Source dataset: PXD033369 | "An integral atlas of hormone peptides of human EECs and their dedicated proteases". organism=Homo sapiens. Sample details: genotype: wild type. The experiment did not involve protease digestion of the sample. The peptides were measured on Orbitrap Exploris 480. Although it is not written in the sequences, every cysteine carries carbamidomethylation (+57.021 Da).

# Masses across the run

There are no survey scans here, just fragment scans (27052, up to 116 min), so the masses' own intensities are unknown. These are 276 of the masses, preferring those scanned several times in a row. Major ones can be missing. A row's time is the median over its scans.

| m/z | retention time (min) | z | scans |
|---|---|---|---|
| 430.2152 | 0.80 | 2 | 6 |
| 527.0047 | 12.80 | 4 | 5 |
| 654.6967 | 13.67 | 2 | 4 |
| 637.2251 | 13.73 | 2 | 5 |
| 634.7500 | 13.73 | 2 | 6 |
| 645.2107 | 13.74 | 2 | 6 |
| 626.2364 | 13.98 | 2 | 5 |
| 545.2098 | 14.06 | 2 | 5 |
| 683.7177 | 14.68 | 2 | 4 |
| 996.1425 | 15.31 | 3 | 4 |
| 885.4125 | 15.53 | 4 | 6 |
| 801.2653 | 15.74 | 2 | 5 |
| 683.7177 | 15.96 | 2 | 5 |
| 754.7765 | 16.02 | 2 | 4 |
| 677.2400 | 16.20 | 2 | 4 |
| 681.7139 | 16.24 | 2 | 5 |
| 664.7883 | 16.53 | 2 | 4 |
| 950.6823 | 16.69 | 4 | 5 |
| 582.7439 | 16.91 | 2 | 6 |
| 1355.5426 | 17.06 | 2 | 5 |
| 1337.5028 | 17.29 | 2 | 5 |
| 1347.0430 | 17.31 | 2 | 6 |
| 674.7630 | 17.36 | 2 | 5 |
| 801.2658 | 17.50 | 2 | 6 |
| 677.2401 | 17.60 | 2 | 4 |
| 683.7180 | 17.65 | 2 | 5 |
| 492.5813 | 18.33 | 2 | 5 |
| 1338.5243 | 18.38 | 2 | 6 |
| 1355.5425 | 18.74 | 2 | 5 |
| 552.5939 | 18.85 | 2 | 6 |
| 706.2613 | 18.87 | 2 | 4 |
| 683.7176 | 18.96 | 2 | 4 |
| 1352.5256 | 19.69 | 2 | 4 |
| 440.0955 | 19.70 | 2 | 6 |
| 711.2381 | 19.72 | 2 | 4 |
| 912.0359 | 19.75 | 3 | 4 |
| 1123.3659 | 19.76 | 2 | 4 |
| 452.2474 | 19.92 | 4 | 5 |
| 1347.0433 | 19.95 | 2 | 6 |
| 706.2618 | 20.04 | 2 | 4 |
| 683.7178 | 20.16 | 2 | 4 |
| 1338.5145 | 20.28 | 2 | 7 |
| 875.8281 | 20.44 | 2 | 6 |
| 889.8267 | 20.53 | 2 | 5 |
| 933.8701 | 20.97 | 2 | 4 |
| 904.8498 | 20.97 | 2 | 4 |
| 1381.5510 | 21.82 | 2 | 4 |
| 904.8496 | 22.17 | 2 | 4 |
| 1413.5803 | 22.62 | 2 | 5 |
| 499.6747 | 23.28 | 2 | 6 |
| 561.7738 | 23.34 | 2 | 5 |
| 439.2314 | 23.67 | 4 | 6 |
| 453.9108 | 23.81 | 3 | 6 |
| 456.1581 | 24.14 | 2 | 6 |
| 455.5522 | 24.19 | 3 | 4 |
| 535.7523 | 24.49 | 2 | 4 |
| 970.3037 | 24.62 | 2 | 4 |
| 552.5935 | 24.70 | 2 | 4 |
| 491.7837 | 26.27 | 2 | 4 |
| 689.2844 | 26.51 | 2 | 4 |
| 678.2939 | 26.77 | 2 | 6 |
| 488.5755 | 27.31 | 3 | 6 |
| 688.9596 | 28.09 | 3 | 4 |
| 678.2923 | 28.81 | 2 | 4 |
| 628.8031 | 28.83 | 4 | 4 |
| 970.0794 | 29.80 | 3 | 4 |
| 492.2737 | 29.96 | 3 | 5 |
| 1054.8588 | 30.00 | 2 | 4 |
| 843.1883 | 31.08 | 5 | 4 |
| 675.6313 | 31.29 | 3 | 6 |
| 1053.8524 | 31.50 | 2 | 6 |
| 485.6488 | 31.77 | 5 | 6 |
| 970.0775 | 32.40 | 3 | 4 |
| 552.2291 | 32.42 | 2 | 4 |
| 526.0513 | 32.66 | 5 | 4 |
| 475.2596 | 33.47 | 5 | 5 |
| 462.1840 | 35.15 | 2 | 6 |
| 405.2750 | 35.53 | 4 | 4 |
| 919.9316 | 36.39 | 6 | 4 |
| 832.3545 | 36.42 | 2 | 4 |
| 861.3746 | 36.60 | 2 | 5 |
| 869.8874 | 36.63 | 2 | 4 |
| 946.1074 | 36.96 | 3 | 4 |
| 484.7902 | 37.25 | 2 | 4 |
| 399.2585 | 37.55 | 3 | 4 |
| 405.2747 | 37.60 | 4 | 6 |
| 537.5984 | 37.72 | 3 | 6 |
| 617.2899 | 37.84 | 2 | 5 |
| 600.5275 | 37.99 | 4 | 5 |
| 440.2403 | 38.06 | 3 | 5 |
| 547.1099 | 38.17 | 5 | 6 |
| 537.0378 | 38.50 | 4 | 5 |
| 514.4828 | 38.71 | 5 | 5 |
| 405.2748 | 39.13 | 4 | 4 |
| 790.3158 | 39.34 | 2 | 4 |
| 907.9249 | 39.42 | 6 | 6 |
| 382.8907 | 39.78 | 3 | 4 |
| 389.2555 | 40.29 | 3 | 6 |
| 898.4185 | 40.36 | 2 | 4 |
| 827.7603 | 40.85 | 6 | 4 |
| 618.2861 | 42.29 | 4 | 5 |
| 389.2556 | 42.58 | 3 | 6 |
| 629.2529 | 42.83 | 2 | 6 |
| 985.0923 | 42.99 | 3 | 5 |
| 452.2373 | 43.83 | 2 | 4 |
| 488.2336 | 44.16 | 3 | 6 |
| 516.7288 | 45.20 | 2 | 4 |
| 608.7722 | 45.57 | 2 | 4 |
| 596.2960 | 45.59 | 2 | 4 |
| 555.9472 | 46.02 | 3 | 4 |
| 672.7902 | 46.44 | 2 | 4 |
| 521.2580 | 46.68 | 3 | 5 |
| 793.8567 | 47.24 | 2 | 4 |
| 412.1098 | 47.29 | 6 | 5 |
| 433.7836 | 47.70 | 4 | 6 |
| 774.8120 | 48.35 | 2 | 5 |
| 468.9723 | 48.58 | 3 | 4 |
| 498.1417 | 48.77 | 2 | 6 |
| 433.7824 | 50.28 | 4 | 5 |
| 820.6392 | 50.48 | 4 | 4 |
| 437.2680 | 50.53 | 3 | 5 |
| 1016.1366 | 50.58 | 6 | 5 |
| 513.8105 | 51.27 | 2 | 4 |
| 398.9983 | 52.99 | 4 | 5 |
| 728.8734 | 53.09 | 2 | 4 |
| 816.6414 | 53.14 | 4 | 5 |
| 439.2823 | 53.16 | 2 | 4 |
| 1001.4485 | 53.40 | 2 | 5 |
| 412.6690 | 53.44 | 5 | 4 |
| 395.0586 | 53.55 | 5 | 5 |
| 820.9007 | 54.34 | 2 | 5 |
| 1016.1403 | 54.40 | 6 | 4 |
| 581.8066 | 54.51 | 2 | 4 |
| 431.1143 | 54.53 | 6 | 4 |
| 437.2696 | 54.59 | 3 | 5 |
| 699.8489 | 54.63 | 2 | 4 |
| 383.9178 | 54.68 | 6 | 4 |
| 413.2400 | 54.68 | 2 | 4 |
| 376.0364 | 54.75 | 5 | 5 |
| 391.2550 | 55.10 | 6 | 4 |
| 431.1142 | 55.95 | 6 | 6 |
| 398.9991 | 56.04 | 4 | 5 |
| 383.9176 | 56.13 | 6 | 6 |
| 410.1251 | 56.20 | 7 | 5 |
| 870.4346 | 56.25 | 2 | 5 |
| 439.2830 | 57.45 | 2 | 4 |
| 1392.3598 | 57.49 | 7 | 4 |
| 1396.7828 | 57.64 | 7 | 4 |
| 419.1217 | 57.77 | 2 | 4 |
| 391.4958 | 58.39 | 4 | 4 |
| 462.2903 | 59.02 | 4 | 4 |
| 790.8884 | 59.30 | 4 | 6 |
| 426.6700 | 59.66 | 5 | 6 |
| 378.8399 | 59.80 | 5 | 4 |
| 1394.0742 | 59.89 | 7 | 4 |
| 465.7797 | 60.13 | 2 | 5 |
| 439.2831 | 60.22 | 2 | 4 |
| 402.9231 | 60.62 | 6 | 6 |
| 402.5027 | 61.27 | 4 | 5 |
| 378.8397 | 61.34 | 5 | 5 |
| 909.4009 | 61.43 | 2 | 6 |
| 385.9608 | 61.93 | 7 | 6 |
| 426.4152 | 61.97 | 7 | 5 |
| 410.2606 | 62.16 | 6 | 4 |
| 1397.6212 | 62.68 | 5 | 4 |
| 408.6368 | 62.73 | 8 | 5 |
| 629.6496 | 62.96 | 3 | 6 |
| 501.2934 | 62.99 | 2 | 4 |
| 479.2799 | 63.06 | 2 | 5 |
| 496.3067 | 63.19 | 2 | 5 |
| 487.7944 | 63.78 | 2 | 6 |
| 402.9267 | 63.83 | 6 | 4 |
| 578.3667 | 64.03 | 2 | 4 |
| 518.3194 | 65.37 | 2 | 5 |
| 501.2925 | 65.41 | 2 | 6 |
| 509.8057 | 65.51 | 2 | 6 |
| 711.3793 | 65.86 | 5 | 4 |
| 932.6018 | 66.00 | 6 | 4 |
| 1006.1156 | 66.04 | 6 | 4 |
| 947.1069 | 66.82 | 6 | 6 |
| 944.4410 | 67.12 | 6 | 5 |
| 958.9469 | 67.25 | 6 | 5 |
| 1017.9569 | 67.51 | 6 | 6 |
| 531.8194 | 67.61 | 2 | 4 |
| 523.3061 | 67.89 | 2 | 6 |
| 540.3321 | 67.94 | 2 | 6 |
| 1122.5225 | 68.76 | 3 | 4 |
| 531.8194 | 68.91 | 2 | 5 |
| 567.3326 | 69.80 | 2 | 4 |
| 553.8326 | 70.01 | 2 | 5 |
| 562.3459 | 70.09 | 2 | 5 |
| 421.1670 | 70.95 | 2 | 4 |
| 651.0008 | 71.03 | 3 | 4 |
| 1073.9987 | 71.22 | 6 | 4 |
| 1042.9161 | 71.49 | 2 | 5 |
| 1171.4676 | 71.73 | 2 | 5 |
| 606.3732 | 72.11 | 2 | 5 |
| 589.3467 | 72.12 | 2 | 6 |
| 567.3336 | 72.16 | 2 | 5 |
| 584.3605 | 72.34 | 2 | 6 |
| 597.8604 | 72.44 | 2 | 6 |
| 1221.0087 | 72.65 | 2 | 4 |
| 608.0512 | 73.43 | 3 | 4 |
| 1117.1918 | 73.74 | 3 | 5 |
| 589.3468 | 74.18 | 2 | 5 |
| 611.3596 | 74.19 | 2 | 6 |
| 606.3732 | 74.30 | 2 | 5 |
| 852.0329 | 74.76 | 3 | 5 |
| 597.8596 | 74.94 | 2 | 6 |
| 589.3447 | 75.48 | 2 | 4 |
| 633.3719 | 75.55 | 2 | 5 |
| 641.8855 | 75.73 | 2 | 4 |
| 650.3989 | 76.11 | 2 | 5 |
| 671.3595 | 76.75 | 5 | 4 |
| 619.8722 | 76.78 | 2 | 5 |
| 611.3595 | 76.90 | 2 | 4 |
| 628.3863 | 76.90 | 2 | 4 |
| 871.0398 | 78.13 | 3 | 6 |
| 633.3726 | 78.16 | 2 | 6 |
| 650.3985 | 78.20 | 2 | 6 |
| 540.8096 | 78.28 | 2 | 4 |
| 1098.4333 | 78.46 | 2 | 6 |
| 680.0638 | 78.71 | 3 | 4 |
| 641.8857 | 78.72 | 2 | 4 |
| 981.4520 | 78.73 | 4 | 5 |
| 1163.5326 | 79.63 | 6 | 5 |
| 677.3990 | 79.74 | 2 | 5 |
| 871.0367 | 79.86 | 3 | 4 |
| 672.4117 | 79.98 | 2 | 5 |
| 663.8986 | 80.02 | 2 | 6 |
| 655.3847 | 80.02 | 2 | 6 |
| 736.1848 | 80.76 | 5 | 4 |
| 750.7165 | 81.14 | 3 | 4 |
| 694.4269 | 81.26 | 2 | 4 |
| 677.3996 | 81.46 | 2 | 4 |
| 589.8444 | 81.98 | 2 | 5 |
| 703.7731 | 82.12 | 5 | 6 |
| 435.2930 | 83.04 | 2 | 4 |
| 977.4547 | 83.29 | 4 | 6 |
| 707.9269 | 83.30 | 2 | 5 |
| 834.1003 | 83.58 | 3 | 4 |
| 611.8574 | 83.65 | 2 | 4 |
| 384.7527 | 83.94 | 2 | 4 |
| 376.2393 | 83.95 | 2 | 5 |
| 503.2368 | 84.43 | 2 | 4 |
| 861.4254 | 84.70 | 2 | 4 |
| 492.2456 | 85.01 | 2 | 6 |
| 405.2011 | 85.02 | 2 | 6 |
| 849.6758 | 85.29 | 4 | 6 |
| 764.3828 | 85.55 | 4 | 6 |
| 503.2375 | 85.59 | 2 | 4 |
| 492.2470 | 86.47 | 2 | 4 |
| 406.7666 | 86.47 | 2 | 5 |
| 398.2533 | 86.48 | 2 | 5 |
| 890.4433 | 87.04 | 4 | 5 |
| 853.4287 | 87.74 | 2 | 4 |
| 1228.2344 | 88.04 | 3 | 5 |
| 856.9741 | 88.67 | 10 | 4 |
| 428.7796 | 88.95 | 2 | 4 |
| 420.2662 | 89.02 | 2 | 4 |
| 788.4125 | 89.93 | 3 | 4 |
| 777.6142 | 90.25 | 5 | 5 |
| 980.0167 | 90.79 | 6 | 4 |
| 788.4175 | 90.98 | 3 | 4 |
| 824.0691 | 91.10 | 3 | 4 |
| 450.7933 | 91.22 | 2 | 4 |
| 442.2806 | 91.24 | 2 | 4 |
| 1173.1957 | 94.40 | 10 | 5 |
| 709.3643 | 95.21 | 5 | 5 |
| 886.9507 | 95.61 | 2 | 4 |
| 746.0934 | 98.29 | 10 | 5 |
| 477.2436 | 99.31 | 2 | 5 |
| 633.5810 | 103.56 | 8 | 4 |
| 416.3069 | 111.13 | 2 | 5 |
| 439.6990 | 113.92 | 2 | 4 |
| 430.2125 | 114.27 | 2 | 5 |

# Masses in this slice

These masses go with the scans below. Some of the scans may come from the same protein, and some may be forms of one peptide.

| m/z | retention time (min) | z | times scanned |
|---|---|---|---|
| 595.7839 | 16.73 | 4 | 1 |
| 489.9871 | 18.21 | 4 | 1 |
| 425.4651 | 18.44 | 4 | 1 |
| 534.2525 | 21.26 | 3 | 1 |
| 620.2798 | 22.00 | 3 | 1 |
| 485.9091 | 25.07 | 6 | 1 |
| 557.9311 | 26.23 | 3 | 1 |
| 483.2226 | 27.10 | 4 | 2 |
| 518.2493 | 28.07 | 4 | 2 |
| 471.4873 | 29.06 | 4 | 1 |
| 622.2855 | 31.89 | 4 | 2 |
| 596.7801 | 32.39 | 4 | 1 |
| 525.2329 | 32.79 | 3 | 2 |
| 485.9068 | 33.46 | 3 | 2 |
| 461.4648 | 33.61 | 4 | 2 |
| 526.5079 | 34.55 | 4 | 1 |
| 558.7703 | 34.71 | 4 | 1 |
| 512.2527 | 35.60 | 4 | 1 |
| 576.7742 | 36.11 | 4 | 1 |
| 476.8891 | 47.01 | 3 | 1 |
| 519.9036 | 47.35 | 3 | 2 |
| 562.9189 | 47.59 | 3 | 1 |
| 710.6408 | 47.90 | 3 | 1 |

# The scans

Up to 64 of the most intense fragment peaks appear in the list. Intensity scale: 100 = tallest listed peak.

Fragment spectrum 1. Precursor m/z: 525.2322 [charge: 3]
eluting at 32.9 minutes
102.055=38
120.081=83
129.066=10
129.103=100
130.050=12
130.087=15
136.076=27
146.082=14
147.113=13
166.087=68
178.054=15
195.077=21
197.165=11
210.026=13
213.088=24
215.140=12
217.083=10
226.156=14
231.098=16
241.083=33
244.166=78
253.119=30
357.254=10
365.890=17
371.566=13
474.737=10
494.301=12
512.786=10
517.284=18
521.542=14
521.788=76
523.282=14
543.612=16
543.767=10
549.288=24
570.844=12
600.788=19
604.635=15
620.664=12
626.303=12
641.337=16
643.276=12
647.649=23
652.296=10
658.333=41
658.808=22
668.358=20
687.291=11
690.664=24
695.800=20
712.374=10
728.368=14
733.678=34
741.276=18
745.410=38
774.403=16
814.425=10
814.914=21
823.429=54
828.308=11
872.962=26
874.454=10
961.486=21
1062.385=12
Potential peptides:
  EEDNRDSSM(+15.99)KLSF (almost certain)
From: Chromogranin-A (CHGA, P10645)
Explained peaks:
166.087,y1
253.119,y2
494.301,y4
641.337,y5
728.368,y6
543.767,y9 2+
600.788,y10 2+
241.083,b2-H2O
741.276,b6-H2O
828.308,b7-H2O
1062.385,b9-H2O
695.800,b12-H2O 2+
102.055,a1
231.098,a2
120.081,immonium F
Probably co-isolated: KIETRDGKLVSESSDVLPK [z=4] - y1 147.113, y2 244.166, y3 357.254, y7 745.410, y8 874.454, y9 961.486

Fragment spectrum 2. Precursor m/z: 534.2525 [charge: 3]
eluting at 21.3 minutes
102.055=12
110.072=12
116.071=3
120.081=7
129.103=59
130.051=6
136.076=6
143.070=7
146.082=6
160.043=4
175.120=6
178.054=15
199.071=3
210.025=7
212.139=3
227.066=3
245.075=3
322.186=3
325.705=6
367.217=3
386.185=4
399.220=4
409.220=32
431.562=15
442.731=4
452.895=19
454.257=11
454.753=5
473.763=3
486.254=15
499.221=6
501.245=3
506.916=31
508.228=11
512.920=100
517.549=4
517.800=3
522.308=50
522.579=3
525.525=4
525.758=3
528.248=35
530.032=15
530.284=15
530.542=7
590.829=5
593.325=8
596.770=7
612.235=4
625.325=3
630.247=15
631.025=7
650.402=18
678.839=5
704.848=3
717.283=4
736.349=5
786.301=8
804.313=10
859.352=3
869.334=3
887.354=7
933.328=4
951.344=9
Potential peptides:
  EDNRDSSM(+15.99)KLSFR (almost certain)
From: Chromogranin-A (CHGA, P10645)
Explained peaks:
175.120,y1
322.186,y2
409.220,y3
522.308,y4
650.402,y5
325.705,y5 2+
399.220,y6 2+
442.731,y7 2+
486.254,y8 2+
678.839,y11 2+
452.895,y11 3+
736.349,y12 2+
245.075,b2
630.247,b5
717.283,b6
804.313,b7
951.344,b8
596.770,b10 2+
454.257,y8-CH4SO 2+
227.066,b2-H2O
612.235,b5-H2O
786.301,b7-H2O
887.354,b8-CH4SO
933.328,b8-H2O
102.055,a1
512.920,prec-CH4SO 3+
528.248,prec-H2O 3+
120.081,immonium F

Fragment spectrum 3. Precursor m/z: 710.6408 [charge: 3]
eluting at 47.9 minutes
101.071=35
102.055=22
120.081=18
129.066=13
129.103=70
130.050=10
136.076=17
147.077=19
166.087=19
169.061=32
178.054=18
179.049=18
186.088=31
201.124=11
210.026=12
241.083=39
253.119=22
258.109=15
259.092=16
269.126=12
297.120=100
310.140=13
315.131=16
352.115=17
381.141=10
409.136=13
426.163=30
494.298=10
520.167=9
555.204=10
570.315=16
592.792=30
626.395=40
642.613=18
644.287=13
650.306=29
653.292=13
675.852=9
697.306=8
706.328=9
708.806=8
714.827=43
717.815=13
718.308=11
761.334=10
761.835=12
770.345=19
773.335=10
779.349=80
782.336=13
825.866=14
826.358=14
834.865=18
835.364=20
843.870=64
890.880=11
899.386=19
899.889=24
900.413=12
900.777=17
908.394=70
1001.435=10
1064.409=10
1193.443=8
Relative to scan 1, this peptide measures about 556.23 Da heavier. Shared peaks include that scan's y1, y2 and y4.
Potential peptides:
  EGQEEEEDNRDSSMKLSF (almost certain)
From: Chromogranin-A (CHGA, P10645)
Explained peaks:
166.087,y1
253.119,y2
494.298,y4
592.792,y10 2+
650.306,y11 2+
714.827,y12 2+
779.349,y13 2+
843.870,y14 2+
908.394,y15 2+
315.131,b3
770.345,y13-H2O 2+
834.865,y14-H2O 2+
835.364,y14-NH3 2+
899.386,y15-H2O 2+
169.061,b2-H2O
297.120,b3-H2O
426.163,b4-H2O
555.204,b5-H2O
102.055,a1
186.088,int. GQ
201.124,int. LS
241.083,int. EE-H2O
258.109,int. QE
259.092,int. EE
101.071,immonium Q
120.081,immonium F
899.889,y15-H2O 2+ iso1

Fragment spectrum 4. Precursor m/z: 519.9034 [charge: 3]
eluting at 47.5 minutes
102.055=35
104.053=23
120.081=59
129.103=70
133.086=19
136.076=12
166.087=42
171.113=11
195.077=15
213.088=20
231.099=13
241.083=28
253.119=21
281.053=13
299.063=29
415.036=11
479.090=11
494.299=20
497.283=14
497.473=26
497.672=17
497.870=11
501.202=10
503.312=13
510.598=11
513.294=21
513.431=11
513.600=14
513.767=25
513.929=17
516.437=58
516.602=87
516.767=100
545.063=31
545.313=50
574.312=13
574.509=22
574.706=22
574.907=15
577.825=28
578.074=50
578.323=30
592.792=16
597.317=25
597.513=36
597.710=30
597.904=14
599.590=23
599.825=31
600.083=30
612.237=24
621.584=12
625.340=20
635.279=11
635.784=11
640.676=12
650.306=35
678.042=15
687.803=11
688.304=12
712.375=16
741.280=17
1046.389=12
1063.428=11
Compared with scan 1, the neutral mass is about 15.99 Da lighter. Shared peaks include that scan's y1, y2 and y4. Shifted by that mass, divided by the ion's charge: scan 1's y5 to 625.340, y6 to 712.375, y10 2+ to 592.792.
Potential peptides:
  EEDNRDSSMKLSF (almost certain)
From: Chromogranin-A (CHGA, P10645)
Explained peaks:
166.087,y1
253.119,y2
494.299,y4
625.340,y5
712.375,y6
592.792,y10 2+
650.306,y11 2+
241.083,b2-H2O
741.280,b6-H2O
1046.389,b9-H2O
687.803,b12-H2O 2+
102.055,a1
231.099,a2
104.053,immonium M
120.081,immonium F
688.304,b12-H2O 2+ iso1

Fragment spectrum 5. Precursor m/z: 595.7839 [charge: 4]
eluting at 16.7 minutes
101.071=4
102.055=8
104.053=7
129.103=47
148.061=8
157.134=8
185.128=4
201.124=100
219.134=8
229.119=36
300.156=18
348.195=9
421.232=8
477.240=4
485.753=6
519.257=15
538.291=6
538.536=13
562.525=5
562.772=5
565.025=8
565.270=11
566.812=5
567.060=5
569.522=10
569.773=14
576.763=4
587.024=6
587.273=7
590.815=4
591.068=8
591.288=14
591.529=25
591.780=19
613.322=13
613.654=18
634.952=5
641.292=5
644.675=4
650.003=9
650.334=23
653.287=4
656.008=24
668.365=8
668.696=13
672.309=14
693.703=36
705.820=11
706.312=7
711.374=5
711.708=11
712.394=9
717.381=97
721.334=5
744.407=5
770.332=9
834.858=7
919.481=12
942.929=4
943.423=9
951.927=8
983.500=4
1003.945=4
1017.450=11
Potential peptides:
  KRLEGQEEEEDNRDSSMKLS (highly likely)
From: Chromogranin-A (CHGA, P10645)
Explained peaks:
219.134,y2
519.257,y9 2+
641.292,y11 2+
705.820,y12 2+
770.332,y13 2+
834.858,y14 2+
421.232,b7 2+
485.753,b8 2+
672.309,b11 2+
951.927,b16 2+
634.952,b16 3+
1017.450,b17 2+
721.334,b18 3+
201.124,y2-H2O
348.195,b6-NH3 2+
477.240,b8-NH3 2+
942.929,b16-H2O 2+
943.423,b16-NH3 2+
591.529,prec-NH3 4+
300.156,int. LEG
101.071,immonium Q
102.055,immonium E
104.053,immonium M
591.780,prec-NH3 4+ iso1

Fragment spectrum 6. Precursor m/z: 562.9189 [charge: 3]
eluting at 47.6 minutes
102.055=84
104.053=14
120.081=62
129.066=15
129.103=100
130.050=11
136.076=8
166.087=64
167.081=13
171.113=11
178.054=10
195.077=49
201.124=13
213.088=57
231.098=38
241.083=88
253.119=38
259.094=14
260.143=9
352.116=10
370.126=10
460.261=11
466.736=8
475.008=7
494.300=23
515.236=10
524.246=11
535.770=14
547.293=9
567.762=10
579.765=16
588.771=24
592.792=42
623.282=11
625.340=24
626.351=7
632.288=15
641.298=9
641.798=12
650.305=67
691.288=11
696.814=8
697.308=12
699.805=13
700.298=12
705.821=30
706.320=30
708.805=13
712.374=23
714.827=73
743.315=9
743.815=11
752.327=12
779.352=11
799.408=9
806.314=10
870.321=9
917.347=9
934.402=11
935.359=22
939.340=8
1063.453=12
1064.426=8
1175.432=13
Compared with scan 4, the neutral mass is about 129.05 Da heavier. The peaks in common include that scan's y1, y2, y4, y5, y6, y10 2+ and y11 2+.
Potential peptides:
  EEEDNRDSSMKLSF (almost certain)
From: Chromogranin-A (CHGA, P10645)
Explained peaks:
166.087,y1
253.119,y2
494.300,y4
625.340,y5
712.374,y6
799.408,y7
535.770,y9 2+
592.792,y10 2+
650.305,y11 2+
714.827,y12 2+
779.352,y13 2+
259.094,b2
641.298,y11-H2O 2+
641.798,y11-NH3 2+
705.821,y12-H2O 2+
706.320,y12-NH3 2+
241.083,b2-H2O
370.126,b3-H2O
870.321,b7-H2O
1175.432,b10-H2O
708.805,b12-H2O 2+
752.327,b13-H2O 2+
102.055,a1
231.098,a2
201.124,int. LS
260.143,int. MK
460.261,int. SMKL
104.053,immonium M
120.081,immonium F

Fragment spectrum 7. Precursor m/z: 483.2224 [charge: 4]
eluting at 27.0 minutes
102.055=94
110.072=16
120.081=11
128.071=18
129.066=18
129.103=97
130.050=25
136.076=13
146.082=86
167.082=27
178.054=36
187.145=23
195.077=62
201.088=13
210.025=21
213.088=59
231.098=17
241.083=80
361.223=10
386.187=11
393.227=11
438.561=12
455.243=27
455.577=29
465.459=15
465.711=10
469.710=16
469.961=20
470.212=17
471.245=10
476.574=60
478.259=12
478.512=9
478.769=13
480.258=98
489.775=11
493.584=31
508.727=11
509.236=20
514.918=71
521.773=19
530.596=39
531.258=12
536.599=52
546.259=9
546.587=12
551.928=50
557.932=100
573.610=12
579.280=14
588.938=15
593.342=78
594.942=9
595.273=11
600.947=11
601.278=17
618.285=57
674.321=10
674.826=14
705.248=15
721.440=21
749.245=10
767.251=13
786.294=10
Potential peptides:
  EEEDNRDSSM(+15.99)KLSFRA (almost certain)
From: Chromogranin-A (CHGA, P10645)
Explained peaks:
393.227,y3
480.258,y4
593.342,y5
721.440,y6
361.223,y6 2+
478.259,y8 2+
521.773,y9 2+
438.561,y11 3+
476.574,y12 3+
514.918,y13 3+
557.932,y14 3+
600.947,y15 3+
489.775,y9-CH4SO 2+
241.083,b2-H2O
102.055,a1
231.098,a2
120.081,immonium F
601.278,y15 3+ iso1

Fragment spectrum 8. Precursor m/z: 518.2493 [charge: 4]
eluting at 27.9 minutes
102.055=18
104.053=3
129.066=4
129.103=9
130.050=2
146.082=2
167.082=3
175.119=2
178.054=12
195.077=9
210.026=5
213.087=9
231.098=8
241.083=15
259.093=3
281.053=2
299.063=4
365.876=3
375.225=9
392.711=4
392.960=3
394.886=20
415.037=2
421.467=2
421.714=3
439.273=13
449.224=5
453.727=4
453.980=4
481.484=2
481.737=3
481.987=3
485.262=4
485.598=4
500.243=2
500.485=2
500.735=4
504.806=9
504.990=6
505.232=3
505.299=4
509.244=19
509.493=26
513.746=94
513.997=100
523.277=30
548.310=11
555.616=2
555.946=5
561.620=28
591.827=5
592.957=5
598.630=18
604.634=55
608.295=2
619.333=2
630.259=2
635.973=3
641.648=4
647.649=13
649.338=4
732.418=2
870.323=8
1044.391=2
Compared with scan 7, this peptide measures about 140.11 Da heavier. Shifted by that mass, divided by the ion's charge: scan 7's y8 2+ to 548.310 (y9 2+ here), y9 2+ to 591.827 (y10 2+ here), y11 3+ to 485.262 (y12 3+ here), y12 3+ to 523.277 (y13 3+ here), y13 3+ to 561.620 (y14 3+ here).
Potential peptides:
  EEEDNRDSSMKLSFRAR (almost certain)
From: Chromogranin-A (CHGA, P10645)
Explained peaks:
175.119,y1
375.225,y6 2+
439.273,y7 2+
548.310,y9 2+
365.876,y9 3+
591.827,y10 2+
394.886,y10 3+
649.338,y11 2+
485.262,y12 3+
523.277,y13 3+
561.620,y14 3+
421.467,y14 4+
604.634,y15 3+
453.727,y15 4+
647.649,y16 3+
259.093,b2
619.333,y5-NH3
732.418,y6-NH3
241.083,b2-H2O
870.323,b7-H2O
1044.391,b9-H2O
102.055,a1
231.098,a2
513.746,prec-H2O 4+
513.997,prec-NH3 4+
104.053,immonium M
421.714,y14 4+ iso1
453.980,y15 4+ iso1
485.598,y12 3+ iso1

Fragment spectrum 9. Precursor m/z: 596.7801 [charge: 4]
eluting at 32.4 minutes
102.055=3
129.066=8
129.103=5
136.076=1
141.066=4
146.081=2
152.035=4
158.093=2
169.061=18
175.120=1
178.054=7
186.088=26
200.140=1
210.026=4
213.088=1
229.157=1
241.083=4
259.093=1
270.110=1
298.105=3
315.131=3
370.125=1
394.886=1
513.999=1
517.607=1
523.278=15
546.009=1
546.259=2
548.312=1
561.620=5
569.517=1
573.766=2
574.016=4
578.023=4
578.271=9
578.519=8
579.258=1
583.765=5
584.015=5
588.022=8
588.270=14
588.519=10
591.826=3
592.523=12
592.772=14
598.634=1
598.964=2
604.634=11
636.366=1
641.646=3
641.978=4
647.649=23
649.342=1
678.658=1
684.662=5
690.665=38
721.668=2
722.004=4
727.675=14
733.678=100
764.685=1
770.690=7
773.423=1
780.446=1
Compared with scan 8, the neutral mass is about 314.12 Da heavier. Shared peaks include scan 8's y9 2+, y10 2+, y10 3+, y11 2+, y13 3+, y14 3+, y15 3+ and y16 3+.
Potential peptides:
  GQEEEEDNRDSSMKLSFRAR (almost certain)
From: Chromogranin-A (CHGA, P10645)
Explained peaks:
175.120,y1
636.366,y5
548.312,y9 2+
591.826,y10 2+
394.886,y10 3+
649.342,y11 2+
523.278,y13 3+
561.620,y14 3+
604.634,y15 3+
647.649,y16 3+
690.665,y17 3+
733.678,y18 3+
186.088,b2
315.131,b3
169.061,b2-NH3
298.105,b3-NH3
158.093,a2
592.523,prec-NH3 4+
241.083,int. EE-H2O
259.093,int. EE
102.055,immonium E
592.772,prec-NH3 4+ iso1

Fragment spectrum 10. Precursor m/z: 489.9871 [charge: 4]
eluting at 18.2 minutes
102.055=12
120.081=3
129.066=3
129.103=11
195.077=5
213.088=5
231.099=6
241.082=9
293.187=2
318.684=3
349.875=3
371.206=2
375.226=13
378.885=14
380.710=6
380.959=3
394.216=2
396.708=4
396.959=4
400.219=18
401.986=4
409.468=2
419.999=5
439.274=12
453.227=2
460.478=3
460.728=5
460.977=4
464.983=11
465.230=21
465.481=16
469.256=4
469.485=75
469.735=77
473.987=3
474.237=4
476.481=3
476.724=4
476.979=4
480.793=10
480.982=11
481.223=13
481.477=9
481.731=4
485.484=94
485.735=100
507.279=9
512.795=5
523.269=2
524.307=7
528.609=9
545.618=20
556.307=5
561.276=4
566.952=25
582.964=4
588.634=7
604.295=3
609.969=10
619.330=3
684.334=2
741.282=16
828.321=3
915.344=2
Compared with scan 8, this peptide measures about 113.05 Da lighter. Shared peaks include that scan's y6 2+ and y7 2+. Moved by the same mass, divided by the ion's charge: that scan's y15 3+ to 566.952 (y14 3+ here), y16 3+ to 609.969 (y15 3+ here).
Potential peptides:
  EEDNRDSSM(+15.99)KLSFRAR (almost certain)
From: Chromogranin-A (CHGA, P10645)
Explained peaks:
318.684,y5 2+
375.226,y6 2+
439.274,y7 2+
293.187,y7 3+
512.795,y8 2+
556.307,y9 2+
371.206,y9 3+
400.219,y10 3+
528.609,y13 3+
396.708,y13 4+
566.952,y14 3+
609.969,y15 3+
619.330,y5-NH3
480.793,y8-CH4SO 2+
524.307,y9-CH4SO 2+
241.082,b2-H2O
741.282,b6-H2O
828.321,b7-H2O
915.344,b8-H2O
102.055,a1
231.099,a2
473.987,prec-CH4SO 4+
485.484,prec-H2O 4+
485.735,prec-NH3 4+
120.081,immonium F
396.959,y13 4+ iso1
474.237,prec-CH4SO 4+ iso1

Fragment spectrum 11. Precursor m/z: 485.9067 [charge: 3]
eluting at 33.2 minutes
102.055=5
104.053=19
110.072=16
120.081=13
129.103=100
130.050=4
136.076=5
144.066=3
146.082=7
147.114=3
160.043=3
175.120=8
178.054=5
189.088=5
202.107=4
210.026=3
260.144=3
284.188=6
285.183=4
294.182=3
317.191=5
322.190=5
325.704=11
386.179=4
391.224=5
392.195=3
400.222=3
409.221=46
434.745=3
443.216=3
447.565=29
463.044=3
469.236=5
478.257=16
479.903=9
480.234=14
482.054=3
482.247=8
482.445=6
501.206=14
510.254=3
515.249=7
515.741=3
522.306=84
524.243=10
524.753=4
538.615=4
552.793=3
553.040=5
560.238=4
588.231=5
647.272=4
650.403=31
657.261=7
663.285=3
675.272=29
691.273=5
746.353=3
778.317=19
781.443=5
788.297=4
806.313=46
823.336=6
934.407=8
Relative to scan 2, the neutral mass is about 145.04 Da lighter. Recurring here: scan 2's y1, y2, y3, y4, y5 and y5 2+. Shifted by that mass: that scan's b8 to 806.313 (b7 here).
Potential peptides:
  DNRDSSMKLSFR (almost certain)
From: Chromogranin-A (CHGA, P10645)
Explained peaks:
175.120,y1
322.190,y2
409.221,y3
522.306,y4
650.403,y5
325.704,y5 2+
781.443,y6
391.224,y6 2+
434.745,y7 2+
478.257,y8 2+
447.565,y11 3+
386.179,b3
501.206,b4
675.272,b6
806.313,b7
934.407,b8
392.195,y3-NH3
317.191,y5-NH3 2+
657.261,b6-H2O
788.297,b7-H2O
515.249,b9-H2O 2+
515.741,b9-NH3 2+
647.272,a6
778.317,a7
479.903,prec-H2O 3+
480.234,prec-NH3 3+
260.144,int. MK
104.053,immonium M
120.081,immonium F

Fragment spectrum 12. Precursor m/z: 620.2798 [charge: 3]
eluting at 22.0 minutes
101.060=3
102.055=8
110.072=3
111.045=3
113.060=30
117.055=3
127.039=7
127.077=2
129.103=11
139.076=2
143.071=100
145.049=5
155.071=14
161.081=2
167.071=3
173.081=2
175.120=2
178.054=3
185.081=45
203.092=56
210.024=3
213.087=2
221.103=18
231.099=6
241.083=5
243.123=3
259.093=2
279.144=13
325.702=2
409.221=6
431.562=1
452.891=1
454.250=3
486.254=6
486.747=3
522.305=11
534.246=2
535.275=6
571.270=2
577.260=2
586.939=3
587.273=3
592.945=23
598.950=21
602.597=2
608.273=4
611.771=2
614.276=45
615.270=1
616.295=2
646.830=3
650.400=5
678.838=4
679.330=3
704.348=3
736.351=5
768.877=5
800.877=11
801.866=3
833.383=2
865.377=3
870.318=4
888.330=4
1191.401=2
Against scan 7, this peptide measures about 71.04 Da lighter. Moved by the same mass, divided by the ion's charge: that scan's y4 to 409.221 (y3 here), y5 to 522.305 (y4 here), y6 to 650.400 (y5 here), y6 2+ to 325.702 (y5 2+ here), y9 2+ to 486.254 (y8 2+ here).
Potential peptides:
  EEEDNRDSSM(+15.99)KLSFR (almost certain)
From: Chromogranin-A (CHGA, P10645)
Explained peaks:
175.120,y1
409.221,y3
522.305,y4
650.400,y5
325.702,y5 2+
486.254,y8 2+
678.838,y11 2+
736.351,y12 2+
800.877,y13 2+
259.093,b2
888.330,b7
768.877,y13-CH4SO 2+
241.083,b2-H2O
870.318,b7-H2O
102.055,a1
231.099,a2
598.950,prec-CH4SO 3+
614.276,prec-H2O 3+

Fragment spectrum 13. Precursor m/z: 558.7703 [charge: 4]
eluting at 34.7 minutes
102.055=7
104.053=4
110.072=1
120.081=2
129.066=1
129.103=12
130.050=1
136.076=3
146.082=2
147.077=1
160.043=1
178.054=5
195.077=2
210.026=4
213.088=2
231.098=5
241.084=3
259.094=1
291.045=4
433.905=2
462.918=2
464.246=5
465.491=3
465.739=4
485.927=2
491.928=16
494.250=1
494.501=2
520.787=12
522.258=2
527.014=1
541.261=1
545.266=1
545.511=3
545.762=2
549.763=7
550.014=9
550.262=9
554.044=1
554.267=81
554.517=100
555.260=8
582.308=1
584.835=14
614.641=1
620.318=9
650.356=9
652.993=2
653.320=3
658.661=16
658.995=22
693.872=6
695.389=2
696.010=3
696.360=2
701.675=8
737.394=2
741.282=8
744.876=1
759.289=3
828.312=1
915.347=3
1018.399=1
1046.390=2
Against scan 10, this peptide measures about 275.13 Da heavier. Shifted by that mass, divided by the ion's charge: scan 10's y8 2+ to 650.356 (y11 2+ here), y9 2+ to 693.872 (y12 2+ here), y9 3+ to 462.918 (y12 3+ here), y10 3+ to 491.928 (y13 3+ here), y13 3+ to 620.318 (y16 3+ here).
Potential peptides:
  EEDNRDSSMKLSFRARAYG (almost certain)
From: Chromogranin-A (CHGA, P10645)
Explained peaks:
464.246,y8 2+
520.787,y9 2+
584.835,y10 2+
650.356,y11 2+
433.905,y11 3+
693.872,y12 2+
462.918,y12 3+
737.394,y13 2+
491.928,y13 3+
582.308,y15 3+
620.318,y16 3+
465.491,y16 4+
658.661,y17 3+
494.250,y17 4+
701.675,y18 3+
259.094,b2
759.289,b6
241.084,b2-H2O
741.282,b6-H2O
828.312,b7-H2O
915.347,b8-H2O
1046.390,b9-H2O
102.055,a1
231.098,a2
554.267,prec-H2O 4+
554.517,prec-NH3 4+
104.053,immonium M
120.081,immonium F
136.076,immonium Y
465.739,y16 4+ iso1
494.501,y17 4+ iso1
658.995,y17 3+ iso1

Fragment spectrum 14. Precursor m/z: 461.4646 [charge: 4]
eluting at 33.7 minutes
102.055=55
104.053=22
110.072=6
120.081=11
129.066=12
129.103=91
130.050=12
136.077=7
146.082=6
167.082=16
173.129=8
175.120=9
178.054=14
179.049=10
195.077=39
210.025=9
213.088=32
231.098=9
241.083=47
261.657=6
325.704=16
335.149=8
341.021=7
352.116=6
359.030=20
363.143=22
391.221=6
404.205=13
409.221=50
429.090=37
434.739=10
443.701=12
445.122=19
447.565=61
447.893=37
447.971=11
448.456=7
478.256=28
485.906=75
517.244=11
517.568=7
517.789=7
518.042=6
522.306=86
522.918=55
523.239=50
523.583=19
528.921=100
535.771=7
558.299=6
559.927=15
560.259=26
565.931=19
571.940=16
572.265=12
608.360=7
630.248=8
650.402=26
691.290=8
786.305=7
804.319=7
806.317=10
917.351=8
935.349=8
Relative to scan 12, the neutral mass is about 15.99 Da lighter. Recurring here: scan 12's y1, y3, y4, y5 and y5 2+. Moved by the same mass, divided by the ion's charge: that scan's y8 2+ to 478.256.
Potential peptides:
  EEEDNRDSSMKLSFR (almost certain)
From: Chromogranin-A (CHGA, P10645)
Explained peaks:
175.120,y1
409.221,y3
522.306,y4
261.657,y4 2+
650.402,y5
325.704,y5 2+
391.221,y6 2+
434.739,y7 2+
478.256,y8 2+
535.771,y9 2+
447.565,y11 3+
485.906,y12 3+
528.921,y13 3+
571.940,y14 3+
241.083,b2-H2O
102.055,a1
231.098,a2
104.053,immonium M
120.081,immonium F

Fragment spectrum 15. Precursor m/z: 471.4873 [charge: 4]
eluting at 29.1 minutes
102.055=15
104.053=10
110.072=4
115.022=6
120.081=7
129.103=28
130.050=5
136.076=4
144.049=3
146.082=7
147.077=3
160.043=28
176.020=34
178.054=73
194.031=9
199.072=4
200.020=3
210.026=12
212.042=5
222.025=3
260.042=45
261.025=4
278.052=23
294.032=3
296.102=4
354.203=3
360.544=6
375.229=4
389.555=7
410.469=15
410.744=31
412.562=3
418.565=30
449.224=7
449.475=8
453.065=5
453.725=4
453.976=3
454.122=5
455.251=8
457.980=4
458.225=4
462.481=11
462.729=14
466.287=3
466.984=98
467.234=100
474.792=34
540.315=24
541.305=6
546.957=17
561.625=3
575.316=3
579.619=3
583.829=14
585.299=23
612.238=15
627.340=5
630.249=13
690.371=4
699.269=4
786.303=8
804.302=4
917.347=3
Against scan 2, this peptide measures about 282.18 Da heavier. Recurring here: scan 2's b5. Shifted by that mass, divided by the ion's charge: scan 2's y6 2+ to 540.315 (y9 2+ here), y7 2+ to 583.829 (y10 2+ here), y8 2+ to 627.340 (y11 2+ here), y11 3+ to 546.957 (y14 3+ here).
Potential peptides:
  EDNRDSSMKLSFRARA (almost certain)
From: Chromogranin-A (CHGA, P10645)
Explained peaks:
354.203,y6 2+
410.744,y7 2+
474.792,y8 2+
540.315,y9 2+
360.544,y9 3+
583.829,y10 2+
389.555,y10 3+
627.340,y11 2+
418.565,y11 3+
546.957,y14 3+
410.469,y14 4+
585.299,y15 3+
630.249,b5
690.371,y6-NH3
575.316,y10-NH3 2+
612.238,b5-H2O
699.269,b6-H2O
786.303,b7-H2O
917.347,b8-H2O
102.055,a1
466.984,prec-H2O 4+
467.234,prec-NH3 4+
104.053,immonium M
120.081,immonium F

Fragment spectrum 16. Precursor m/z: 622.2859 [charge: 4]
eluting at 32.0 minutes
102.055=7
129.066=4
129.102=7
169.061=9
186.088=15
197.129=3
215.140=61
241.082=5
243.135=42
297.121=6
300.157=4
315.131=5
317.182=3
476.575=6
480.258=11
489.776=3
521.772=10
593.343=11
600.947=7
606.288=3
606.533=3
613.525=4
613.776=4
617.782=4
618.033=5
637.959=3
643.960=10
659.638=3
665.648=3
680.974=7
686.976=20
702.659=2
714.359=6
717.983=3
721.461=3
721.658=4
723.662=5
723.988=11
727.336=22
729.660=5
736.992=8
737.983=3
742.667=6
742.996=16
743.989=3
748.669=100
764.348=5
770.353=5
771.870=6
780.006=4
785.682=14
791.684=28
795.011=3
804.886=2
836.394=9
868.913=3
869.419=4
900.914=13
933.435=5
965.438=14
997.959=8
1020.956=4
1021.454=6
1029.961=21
Against scan 7, this peptide measures about 556.25 Da heavier. Shared peaks include that scan's y4, y5, y9 2+, y12 3+ and y15 3+.
Potential peptides:
  LEGQEEEEDNRDSSM(+15.99)KLSFRA (almost certain)
From: Chromogranin-A (CHGA, P10645)
Explained peaks:
480.258,y4
593.343,y5
521.772,y9 2+
714.359,y12 2+
476.575,y12 3+
771.870,y13 2+
836.394,y14 2+
900.914,y15 2+
600.947,y15 3+
965.438,y16 2+
643.960,y16 3+
1029.961,y17 2+
686.976,y17 3+
729.660,y18 3+
748.669,y19 3+
791.684,y20 3+
243.135,b2
300.157,b3
489.776,y9-CH4SO 2+
868.913,y15-CH4SO 2+
933.435,y16-CH4SO 2+
997.959,y17-CH4SO 2+
1020.956,y17-H2O 2+
1021.454,y17-NH3 2+
215.140,a2
606.288,prec-CH4SO 4+
617.782,prec-H2O 4+
618.033,prec-NH3 4+
186.088,int. GQ
297.121,int. EGQ-H2O
315.131,int. EGQ
102.055,immonium E
606.533,prec-CH4SO 4+ iso1
869.419,y15-CH4SO 2+ iso1

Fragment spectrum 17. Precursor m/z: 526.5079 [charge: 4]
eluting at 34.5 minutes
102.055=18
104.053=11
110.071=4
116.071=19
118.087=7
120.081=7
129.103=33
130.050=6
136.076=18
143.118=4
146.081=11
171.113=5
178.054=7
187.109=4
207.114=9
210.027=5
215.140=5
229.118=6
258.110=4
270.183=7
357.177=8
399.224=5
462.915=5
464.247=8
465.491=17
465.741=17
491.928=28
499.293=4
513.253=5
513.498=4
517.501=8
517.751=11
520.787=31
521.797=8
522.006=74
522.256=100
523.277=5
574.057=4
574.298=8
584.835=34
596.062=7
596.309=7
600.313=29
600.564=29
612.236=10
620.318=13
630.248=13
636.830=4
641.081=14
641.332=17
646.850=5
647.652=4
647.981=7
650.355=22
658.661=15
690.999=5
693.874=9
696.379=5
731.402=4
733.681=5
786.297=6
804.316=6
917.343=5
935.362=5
Compared with scan 13, this peptide measures about 129.05 Da lighter. Shared peaks include that scan's y10 2+, y11 2+, y12 2+, y12 3+, y13 3+, y16 3+, y16 4+ and y17 3+. Moved by the same mass: that scan's b6 to 630.248 (b5 here).
Potential peptides:
  EDNRDSSMKLSFRARAYG (almost certain)
From: Chromogranin-A (CHGA, P10645)
Explained peaks:
464.247,y8 2+
520.787,y9 2+
584.835,y10 2+
650.355,y11 2+
693.874,y12 2+
462.915,y12 3+
491.928,y13 3+
620.318,y16 3+
465.491,y16 4+
658.661,y17 3+
630.248,b5
804.316,b7
935.362,b8
612.236,b5-H2O
786.297,b7-H2O
917.343,b8-H2O
102.055,a1
522.006,prec-H2O 4+
522.256,prec-NH3 4+
104.053,immonium M
120.081,immonium F
136.076,immonium Y
465.741,y16 4+ iso1

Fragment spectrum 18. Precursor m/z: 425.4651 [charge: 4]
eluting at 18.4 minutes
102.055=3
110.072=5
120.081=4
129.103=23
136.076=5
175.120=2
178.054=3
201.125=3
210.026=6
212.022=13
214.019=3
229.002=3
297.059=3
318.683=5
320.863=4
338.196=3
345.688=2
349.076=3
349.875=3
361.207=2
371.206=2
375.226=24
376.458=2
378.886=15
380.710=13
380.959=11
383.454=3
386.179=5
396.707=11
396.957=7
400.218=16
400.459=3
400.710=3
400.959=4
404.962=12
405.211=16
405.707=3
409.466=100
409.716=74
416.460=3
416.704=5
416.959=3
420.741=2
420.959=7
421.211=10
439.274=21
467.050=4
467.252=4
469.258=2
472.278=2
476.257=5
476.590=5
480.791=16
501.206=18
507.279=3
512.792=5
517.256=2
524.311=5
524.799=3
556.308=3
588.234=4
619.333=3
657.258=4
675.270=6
Relative to scan 10, the neutral mass is about 258.09 Da lighter. Shared peaks include that scan's y5 2+, y6 2+, y7 2+, y8 2+, y9 2+, y9 3+, y10 3+ and y13 4+.
Potential peptides:
  DNRDSSM(+15.99)KLSFRAR (almost certain)
From: Chromogranin-A (CHGA, P10645)
Explained peaks:
175.120,y1
318.683,y5 2+
375.226,y6 2+
439.274,y7 2+
512.792,y8 2+
556.308,y9 2+
371.206,y9 3+
400.218,y10 3+
396.707,y13 4+
386.179,b3
501.206,b4
588.234,b5
675.270,b6
619.333,y5-NH3
480.791,y8-CH4SO 2+
524.311,y9-CH4SO 2+
657.258,b6-H2O
409.466,prec-CH4SO 4+
420.959,prec-H2O 4+
421.211,prec-NH3 4+
476.257,int. SM(+15.99)KL
120.081,immonium F
396.957,y13 4+ iso1
409.716,prec-CH4SO 4+ iso1

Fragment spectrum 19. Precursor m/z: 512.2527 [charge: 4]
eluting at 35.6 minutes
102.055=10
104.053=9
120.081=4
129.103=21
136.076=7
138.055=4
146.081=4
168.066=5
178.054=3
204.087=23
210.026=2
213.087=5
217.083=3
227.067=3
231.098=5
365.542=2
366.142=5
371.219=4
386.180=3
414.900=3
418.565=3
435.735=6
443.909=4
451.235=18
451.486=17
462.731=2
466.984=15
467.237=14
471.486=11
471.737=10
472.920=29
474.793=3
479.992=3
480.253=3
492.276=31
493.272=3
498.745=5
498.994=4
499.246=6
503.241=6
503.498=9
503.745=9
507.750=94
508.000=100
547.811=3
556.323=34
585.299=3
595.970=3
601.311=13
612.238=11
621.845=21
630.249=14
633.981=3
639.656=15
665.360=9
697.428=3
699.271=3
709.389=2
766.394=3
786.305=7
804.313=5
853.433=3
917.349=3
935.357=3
Compared with scan 17, the neutral mass is about 57.02 Da lighter. The peaks in common include that scan's b5, b7 and b8. Shifted by that mass, divided by the ion's charge: scan 17's y8 2+ to 435.735 (y7 2+ here), y9 2+ to 492.276 (y8 2+ here), y10 2+ to 556.323 (y9 2+ here), y11 2+ to 621.845 (y10 2+ here), y12 2+ to 665.360 (y11 2+ here).
Potential peptides:
  EDNRDSSMKLSFRARAY (almost certain)
From: Chromogranin-A (CHGA, P10645)
Explained peaks:
480.253,y4
435.735,y7 2+
492.276,y8 2+
556.323,y9 2+
371.219,y9 3+
621.845,y10 2+
414.900,y10 3+
665.360,y11 2+
443.909,y11 3+
472.920,y12 3+
766.394,y13 2+
601.311,y15 3+
451.235,y15 4+
639.656,y16 3+
479.992,y16 4+
630.249,b5
804.313,b7
935.357,b8
853.433,y7-NH3
547.811,y9-NH3 2+
227.067,b2-H2O
612.238,b5-H2O
699.271,b6-H2O
786.305,b7-H2O
917.349,b8-H2O
102.055,a1
217.083,a2
507.750,prec-H2O 4+
508.000,prec-NH3 4+
386.180,int. DNR
104.053,immonium M
120.081,immonium F
136.076,immonium Y
451.486,y15 4+ iso1

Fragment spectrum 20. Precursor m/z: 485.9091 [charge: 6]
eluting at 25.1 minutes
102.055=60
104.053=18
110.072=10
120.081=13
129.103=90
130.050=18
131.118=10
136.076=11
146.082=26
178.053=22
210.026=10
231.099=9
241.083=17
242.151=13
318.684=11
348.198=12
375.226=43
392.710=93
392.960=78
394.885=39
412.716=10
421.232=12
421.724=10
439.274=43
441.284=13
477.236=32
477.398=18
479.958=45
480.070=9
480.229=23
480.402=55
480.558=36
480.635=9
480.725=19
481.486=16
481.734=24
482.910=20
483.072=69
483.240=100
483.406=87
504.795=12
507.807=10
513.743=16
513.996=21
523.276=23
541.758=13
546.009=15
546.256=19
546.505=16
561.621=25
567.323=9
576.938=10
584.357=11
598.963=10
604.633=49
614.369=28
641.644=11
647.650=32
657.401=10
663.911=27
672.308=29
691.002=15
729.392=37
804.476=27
Compared with scan 9, this peptide measures about 526.32 Da heavier. Recurring here: that scan's y10 3+, y13 3+, y14 3+, y15 3+ and y16 3+.
Potential peptides:
  KRLEGQEEEEDNRDSSMKLSFRAR (highly likely)
From: Chromogranin-A (CHGA, P10645)
Explained peaks:
318.684,y5 2+
375.226,y6 2+
439.274,y7 2+
504.795,y8 2+
394.885,y10 3+
523.276,y13 3+
561.621,y14 3+
604.633,y15 3+
647.650,y16 3+
584.357,b5
421.232,b7 2+
672.308,b11 2+
576.938,b14 3+
567.323,b5-NH3
348.198,b6-NH3 2+
412.716,b7-NH3 2+
477.236,b8-NH3 2+
541.758,b9-NH3 2+
482.910,prec-H2O 6+
483.072,prec-NH3 6+
102.055,immonium E
104.053,immonium M
120.081,immonium F
483.240,prec-NH3 6+ iso1
483.406,prec-NH3 6+ iso2

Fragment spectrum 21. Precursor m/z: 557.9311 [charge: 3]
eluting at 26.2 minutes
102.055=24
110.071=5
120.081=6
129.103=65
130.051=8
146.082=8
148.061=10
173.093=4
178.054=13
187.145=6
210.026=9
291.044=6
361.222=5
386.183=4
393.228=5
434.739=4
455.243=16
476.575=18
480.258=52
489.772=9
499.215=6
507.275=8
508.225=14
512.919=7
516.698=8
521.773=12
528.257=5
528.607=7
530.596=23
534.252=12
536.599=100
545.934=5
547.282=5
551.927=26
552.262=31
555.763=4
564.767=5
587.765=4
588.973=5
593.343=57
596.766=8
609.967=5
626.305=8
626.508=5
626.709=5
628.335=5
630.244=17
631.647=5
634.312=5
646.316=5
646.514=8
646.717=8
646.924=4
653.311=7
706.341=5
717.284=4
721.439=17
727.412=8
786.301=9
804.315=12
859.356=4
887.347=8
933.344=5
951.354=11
Against scan 2, this peptide measures about 71.04 Da heavier. Shared peaks include scan 2's b5, b6, b7, b8 and b10 2+. Shifted by that mass, divided by the ion's charge: scan 2's y2 to 393.228 (y3 here), y3 to 480.258 (y4 here), y4 to 593.343 (y5 here), y5 to 721.439 (y6 here), y5 2+ to 361.222 (y6 2+ here).
Potential peptides:
  EDNRDSSM(+15.99)KLSFRA (almost certain)
From: Chromogranin-A (CHGA, P10645)
Explained peaks:
393.228,y3
480.258,y4
593.343,y5
721.439,y6
361.222,y6 2+
434.739,y7 2+
521.773,y9 2+
476.575,y12 3+
630.244,b5
717.284,b6
804.315,b7
951.354,b8
596.766,b10 2+
489.772,y9-CH4SO 2+
786.301,b7-H2O
887.347,b8-CH4SO
933.344,b8-H2O
587.765,b10-H2O 2+
102.055,a1
536.599,prec-CH4SO 3+
551.927,prec-H2O 3+
552.262,prec-NH3 3+
386.183,int. DNR
120.081,immonium F

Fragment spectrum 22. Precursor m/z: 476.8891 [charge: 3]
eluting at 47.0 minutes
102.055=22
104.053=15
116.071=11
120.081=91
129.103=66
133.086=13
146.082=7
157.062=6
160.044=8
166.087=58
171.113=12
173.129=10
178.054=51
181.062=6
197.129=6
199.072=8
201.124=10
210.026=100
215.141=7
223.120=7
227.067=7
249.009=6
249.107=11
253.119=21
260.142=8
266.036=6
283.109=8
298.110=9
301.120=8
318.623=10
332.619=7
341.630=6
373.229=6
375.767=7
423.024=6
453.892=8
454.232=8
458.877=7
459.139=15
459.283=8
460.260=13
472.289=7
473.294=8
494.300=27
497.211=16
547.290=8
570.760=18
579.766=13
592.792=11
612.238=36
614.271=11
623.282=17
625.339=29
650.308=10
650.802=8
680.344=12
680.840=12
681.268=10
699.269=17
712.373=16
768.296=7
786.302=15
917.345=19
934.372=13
Compared with scan 4, the neutral mass is about 129.04 Da lighter. The peaks in common include scan 4's y1, y2, y4, y5, y6, y10 2+ and y11 2+.
Potential peptides:
  EDNRDSSMKLSF (almost certain)
From: Chromogranin-A (CHGA, P10645)
Explained peaks:
166.087,y1
253.119,y2
494.300,y4
625.339,y5
712.373,y6
592.792,y10 2+
650.308,y11 2+
227.067,b2-H2O
497.211,b4-H2O
249.107,b4-H2O 2+
612.238,b5-H2O
699.269,b6-H2O
786.302,b7-H2O
917.345,b8-H2O
579.766,b10-H2O 2+
623.282,b11-H2O 2+
102.055,a1
173.129,int. LS-CO
201.124,int. LS
260.142,int. MK
373.229,int. MKL
460.260,int. SMKL
104.053,immonium M
120.081,immonium F

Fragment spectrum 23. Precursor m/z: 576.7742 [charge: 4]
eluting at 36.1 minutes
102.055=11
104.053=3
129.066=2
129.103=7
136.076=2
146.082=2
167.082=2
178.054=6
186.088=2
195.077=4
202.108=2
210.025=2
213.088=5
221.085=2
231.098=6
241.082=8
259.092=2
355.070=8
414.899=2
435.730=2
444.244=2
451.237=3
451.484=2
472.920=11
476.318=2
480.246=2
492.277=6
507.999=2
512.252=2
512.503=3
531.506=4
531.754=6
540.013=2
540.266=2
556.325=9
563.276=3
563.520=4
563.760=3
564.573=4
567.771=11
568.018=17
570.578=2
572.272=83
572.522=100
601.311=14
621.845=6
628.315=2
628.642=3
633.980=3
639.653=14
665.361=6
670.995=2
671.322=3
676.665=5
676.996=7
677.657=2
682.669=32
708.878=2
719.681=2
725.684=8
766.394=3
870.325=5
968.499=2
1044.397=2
Compared with scan 8, this peptide measures about 234.10 Da heavier. Shared peaks include scan 8's b2. Moved by the same mass, divided by the ion's charge: scan 8's y6 2+ to 492.277 (y8 2+ here), y7 2+ to 556.325 (y9 2+ here), y9 2+ to 665.361 (y11 2+ here), y10 2+ to 708.878 (y12 2+ here), y10 3+ to 472.920 (y12 3+ here).
Potential peptides:
  EEEDNRDSSMKLSFRARAY (almost certain)
From: Chromogranin-A (CHGA, P10645)
Explained peaks:
435.730,y7 2+
492.277,y8 2+
556.325,y9 2+
621.845,y10 2+
414.899,y10 3+
665.361,y11 2+
708.878,y12 2+
472.920,y12 3+
766.394,y13 2+
601.311,y15 3+
639.653,y16 3+
682.669,y17 3+
512.252,y17 4+
725.684,y18 3+
259.092,b2
241.082,b2-H2O
870.325,b7-H2O
1044.397,b9-H2O
102.055,a1
231.098,a2
572.272,prec-H2O 4+
572.522,prec-NH3 4+
104.053,immonium M
136.076,immonium Y
512.503,y17 4+ iso1

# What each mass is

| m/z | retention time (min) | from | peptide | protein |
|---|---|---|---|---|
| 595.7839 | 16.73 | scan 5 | KRLEGQEEEEDNRDSSMKLS | CHGA |
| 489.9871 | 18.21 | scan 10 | EEDNRDSSM(+15.99)KLSFRAR | CHGA |
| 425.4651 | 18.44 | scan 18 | DNRDSSM(+15.99)KLSFRAR | CHGA |
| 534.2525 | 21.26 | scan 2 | EDNRDSSM(+15.99)KLSFR | CHGA |
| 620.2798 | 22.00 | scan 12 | EEEDNRDSSM(+15.99)KLSFR | CHGA |
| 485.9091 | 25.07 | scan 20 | KRLEGQEEEEDNRDSSMKLSFRAR | CHGA |
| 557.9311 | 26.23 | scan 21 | EDNRDSSM(+15.99)KLSFRA | CHGA |
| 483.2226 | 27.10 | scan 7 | EEEDNRDSSM(+15.99)KLSFRA | CHGA |
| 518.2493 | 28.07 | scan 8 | EEEDNRDSSMKLSFRAR | CHGA |
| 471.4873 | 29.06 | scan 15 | EDNRDSSMKLSFRARA | CHGA |
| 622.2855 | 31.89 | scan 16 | LEGQEEEEDNRDSSM(+15.99)KLSFRA | CHGA |
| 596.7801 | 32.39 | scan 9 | GQEEEEDNRDSSMKLSFRAR | CHGA |
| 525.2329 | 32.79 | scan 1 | EEDNRDSSM(+15.99)KLSF | CHGA |
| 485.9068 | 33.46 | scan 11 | DNRDSSMKLSFR | CHGA |
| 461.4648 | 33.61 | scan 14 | EEEDNRDSSMKLSFR | CHGA |
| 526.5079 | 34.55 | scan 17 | EDNRDSSMKLSFRARAYG | CHGA |
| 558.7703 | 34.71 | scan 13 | EEDNRDSSMKLSFRARAYG | CHGA |
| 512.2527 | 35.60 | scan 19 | EDNRDSSMKLSFRARAY | CHGA |
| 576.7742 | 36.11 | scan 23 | EEEDNRDSSMKLSFRARAY | CHGA |
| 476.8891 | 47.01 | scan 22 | EDNRDSSMKLSF | CHGA |
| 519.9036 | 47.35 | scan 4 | EEDNRDSSMKLSF | CHGA |
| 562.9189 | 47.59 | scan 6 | EEEDNRDSSMKLSF | CHGA |
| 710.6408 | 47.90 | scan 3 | EGQEEEEDNRDSSMKLSF | CHGA |

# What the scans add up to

- Scans 1, 2, 3, 4, 5, 6, 7, 8, 9, 10, 11, 12, 13, 14, 15, 16, 17, 18, 19, 20, 21, 22 and 23: 21 peptides of Chromogranin-A (CHGA, P10645). These scans cover residues 356-382 of its 457 residues.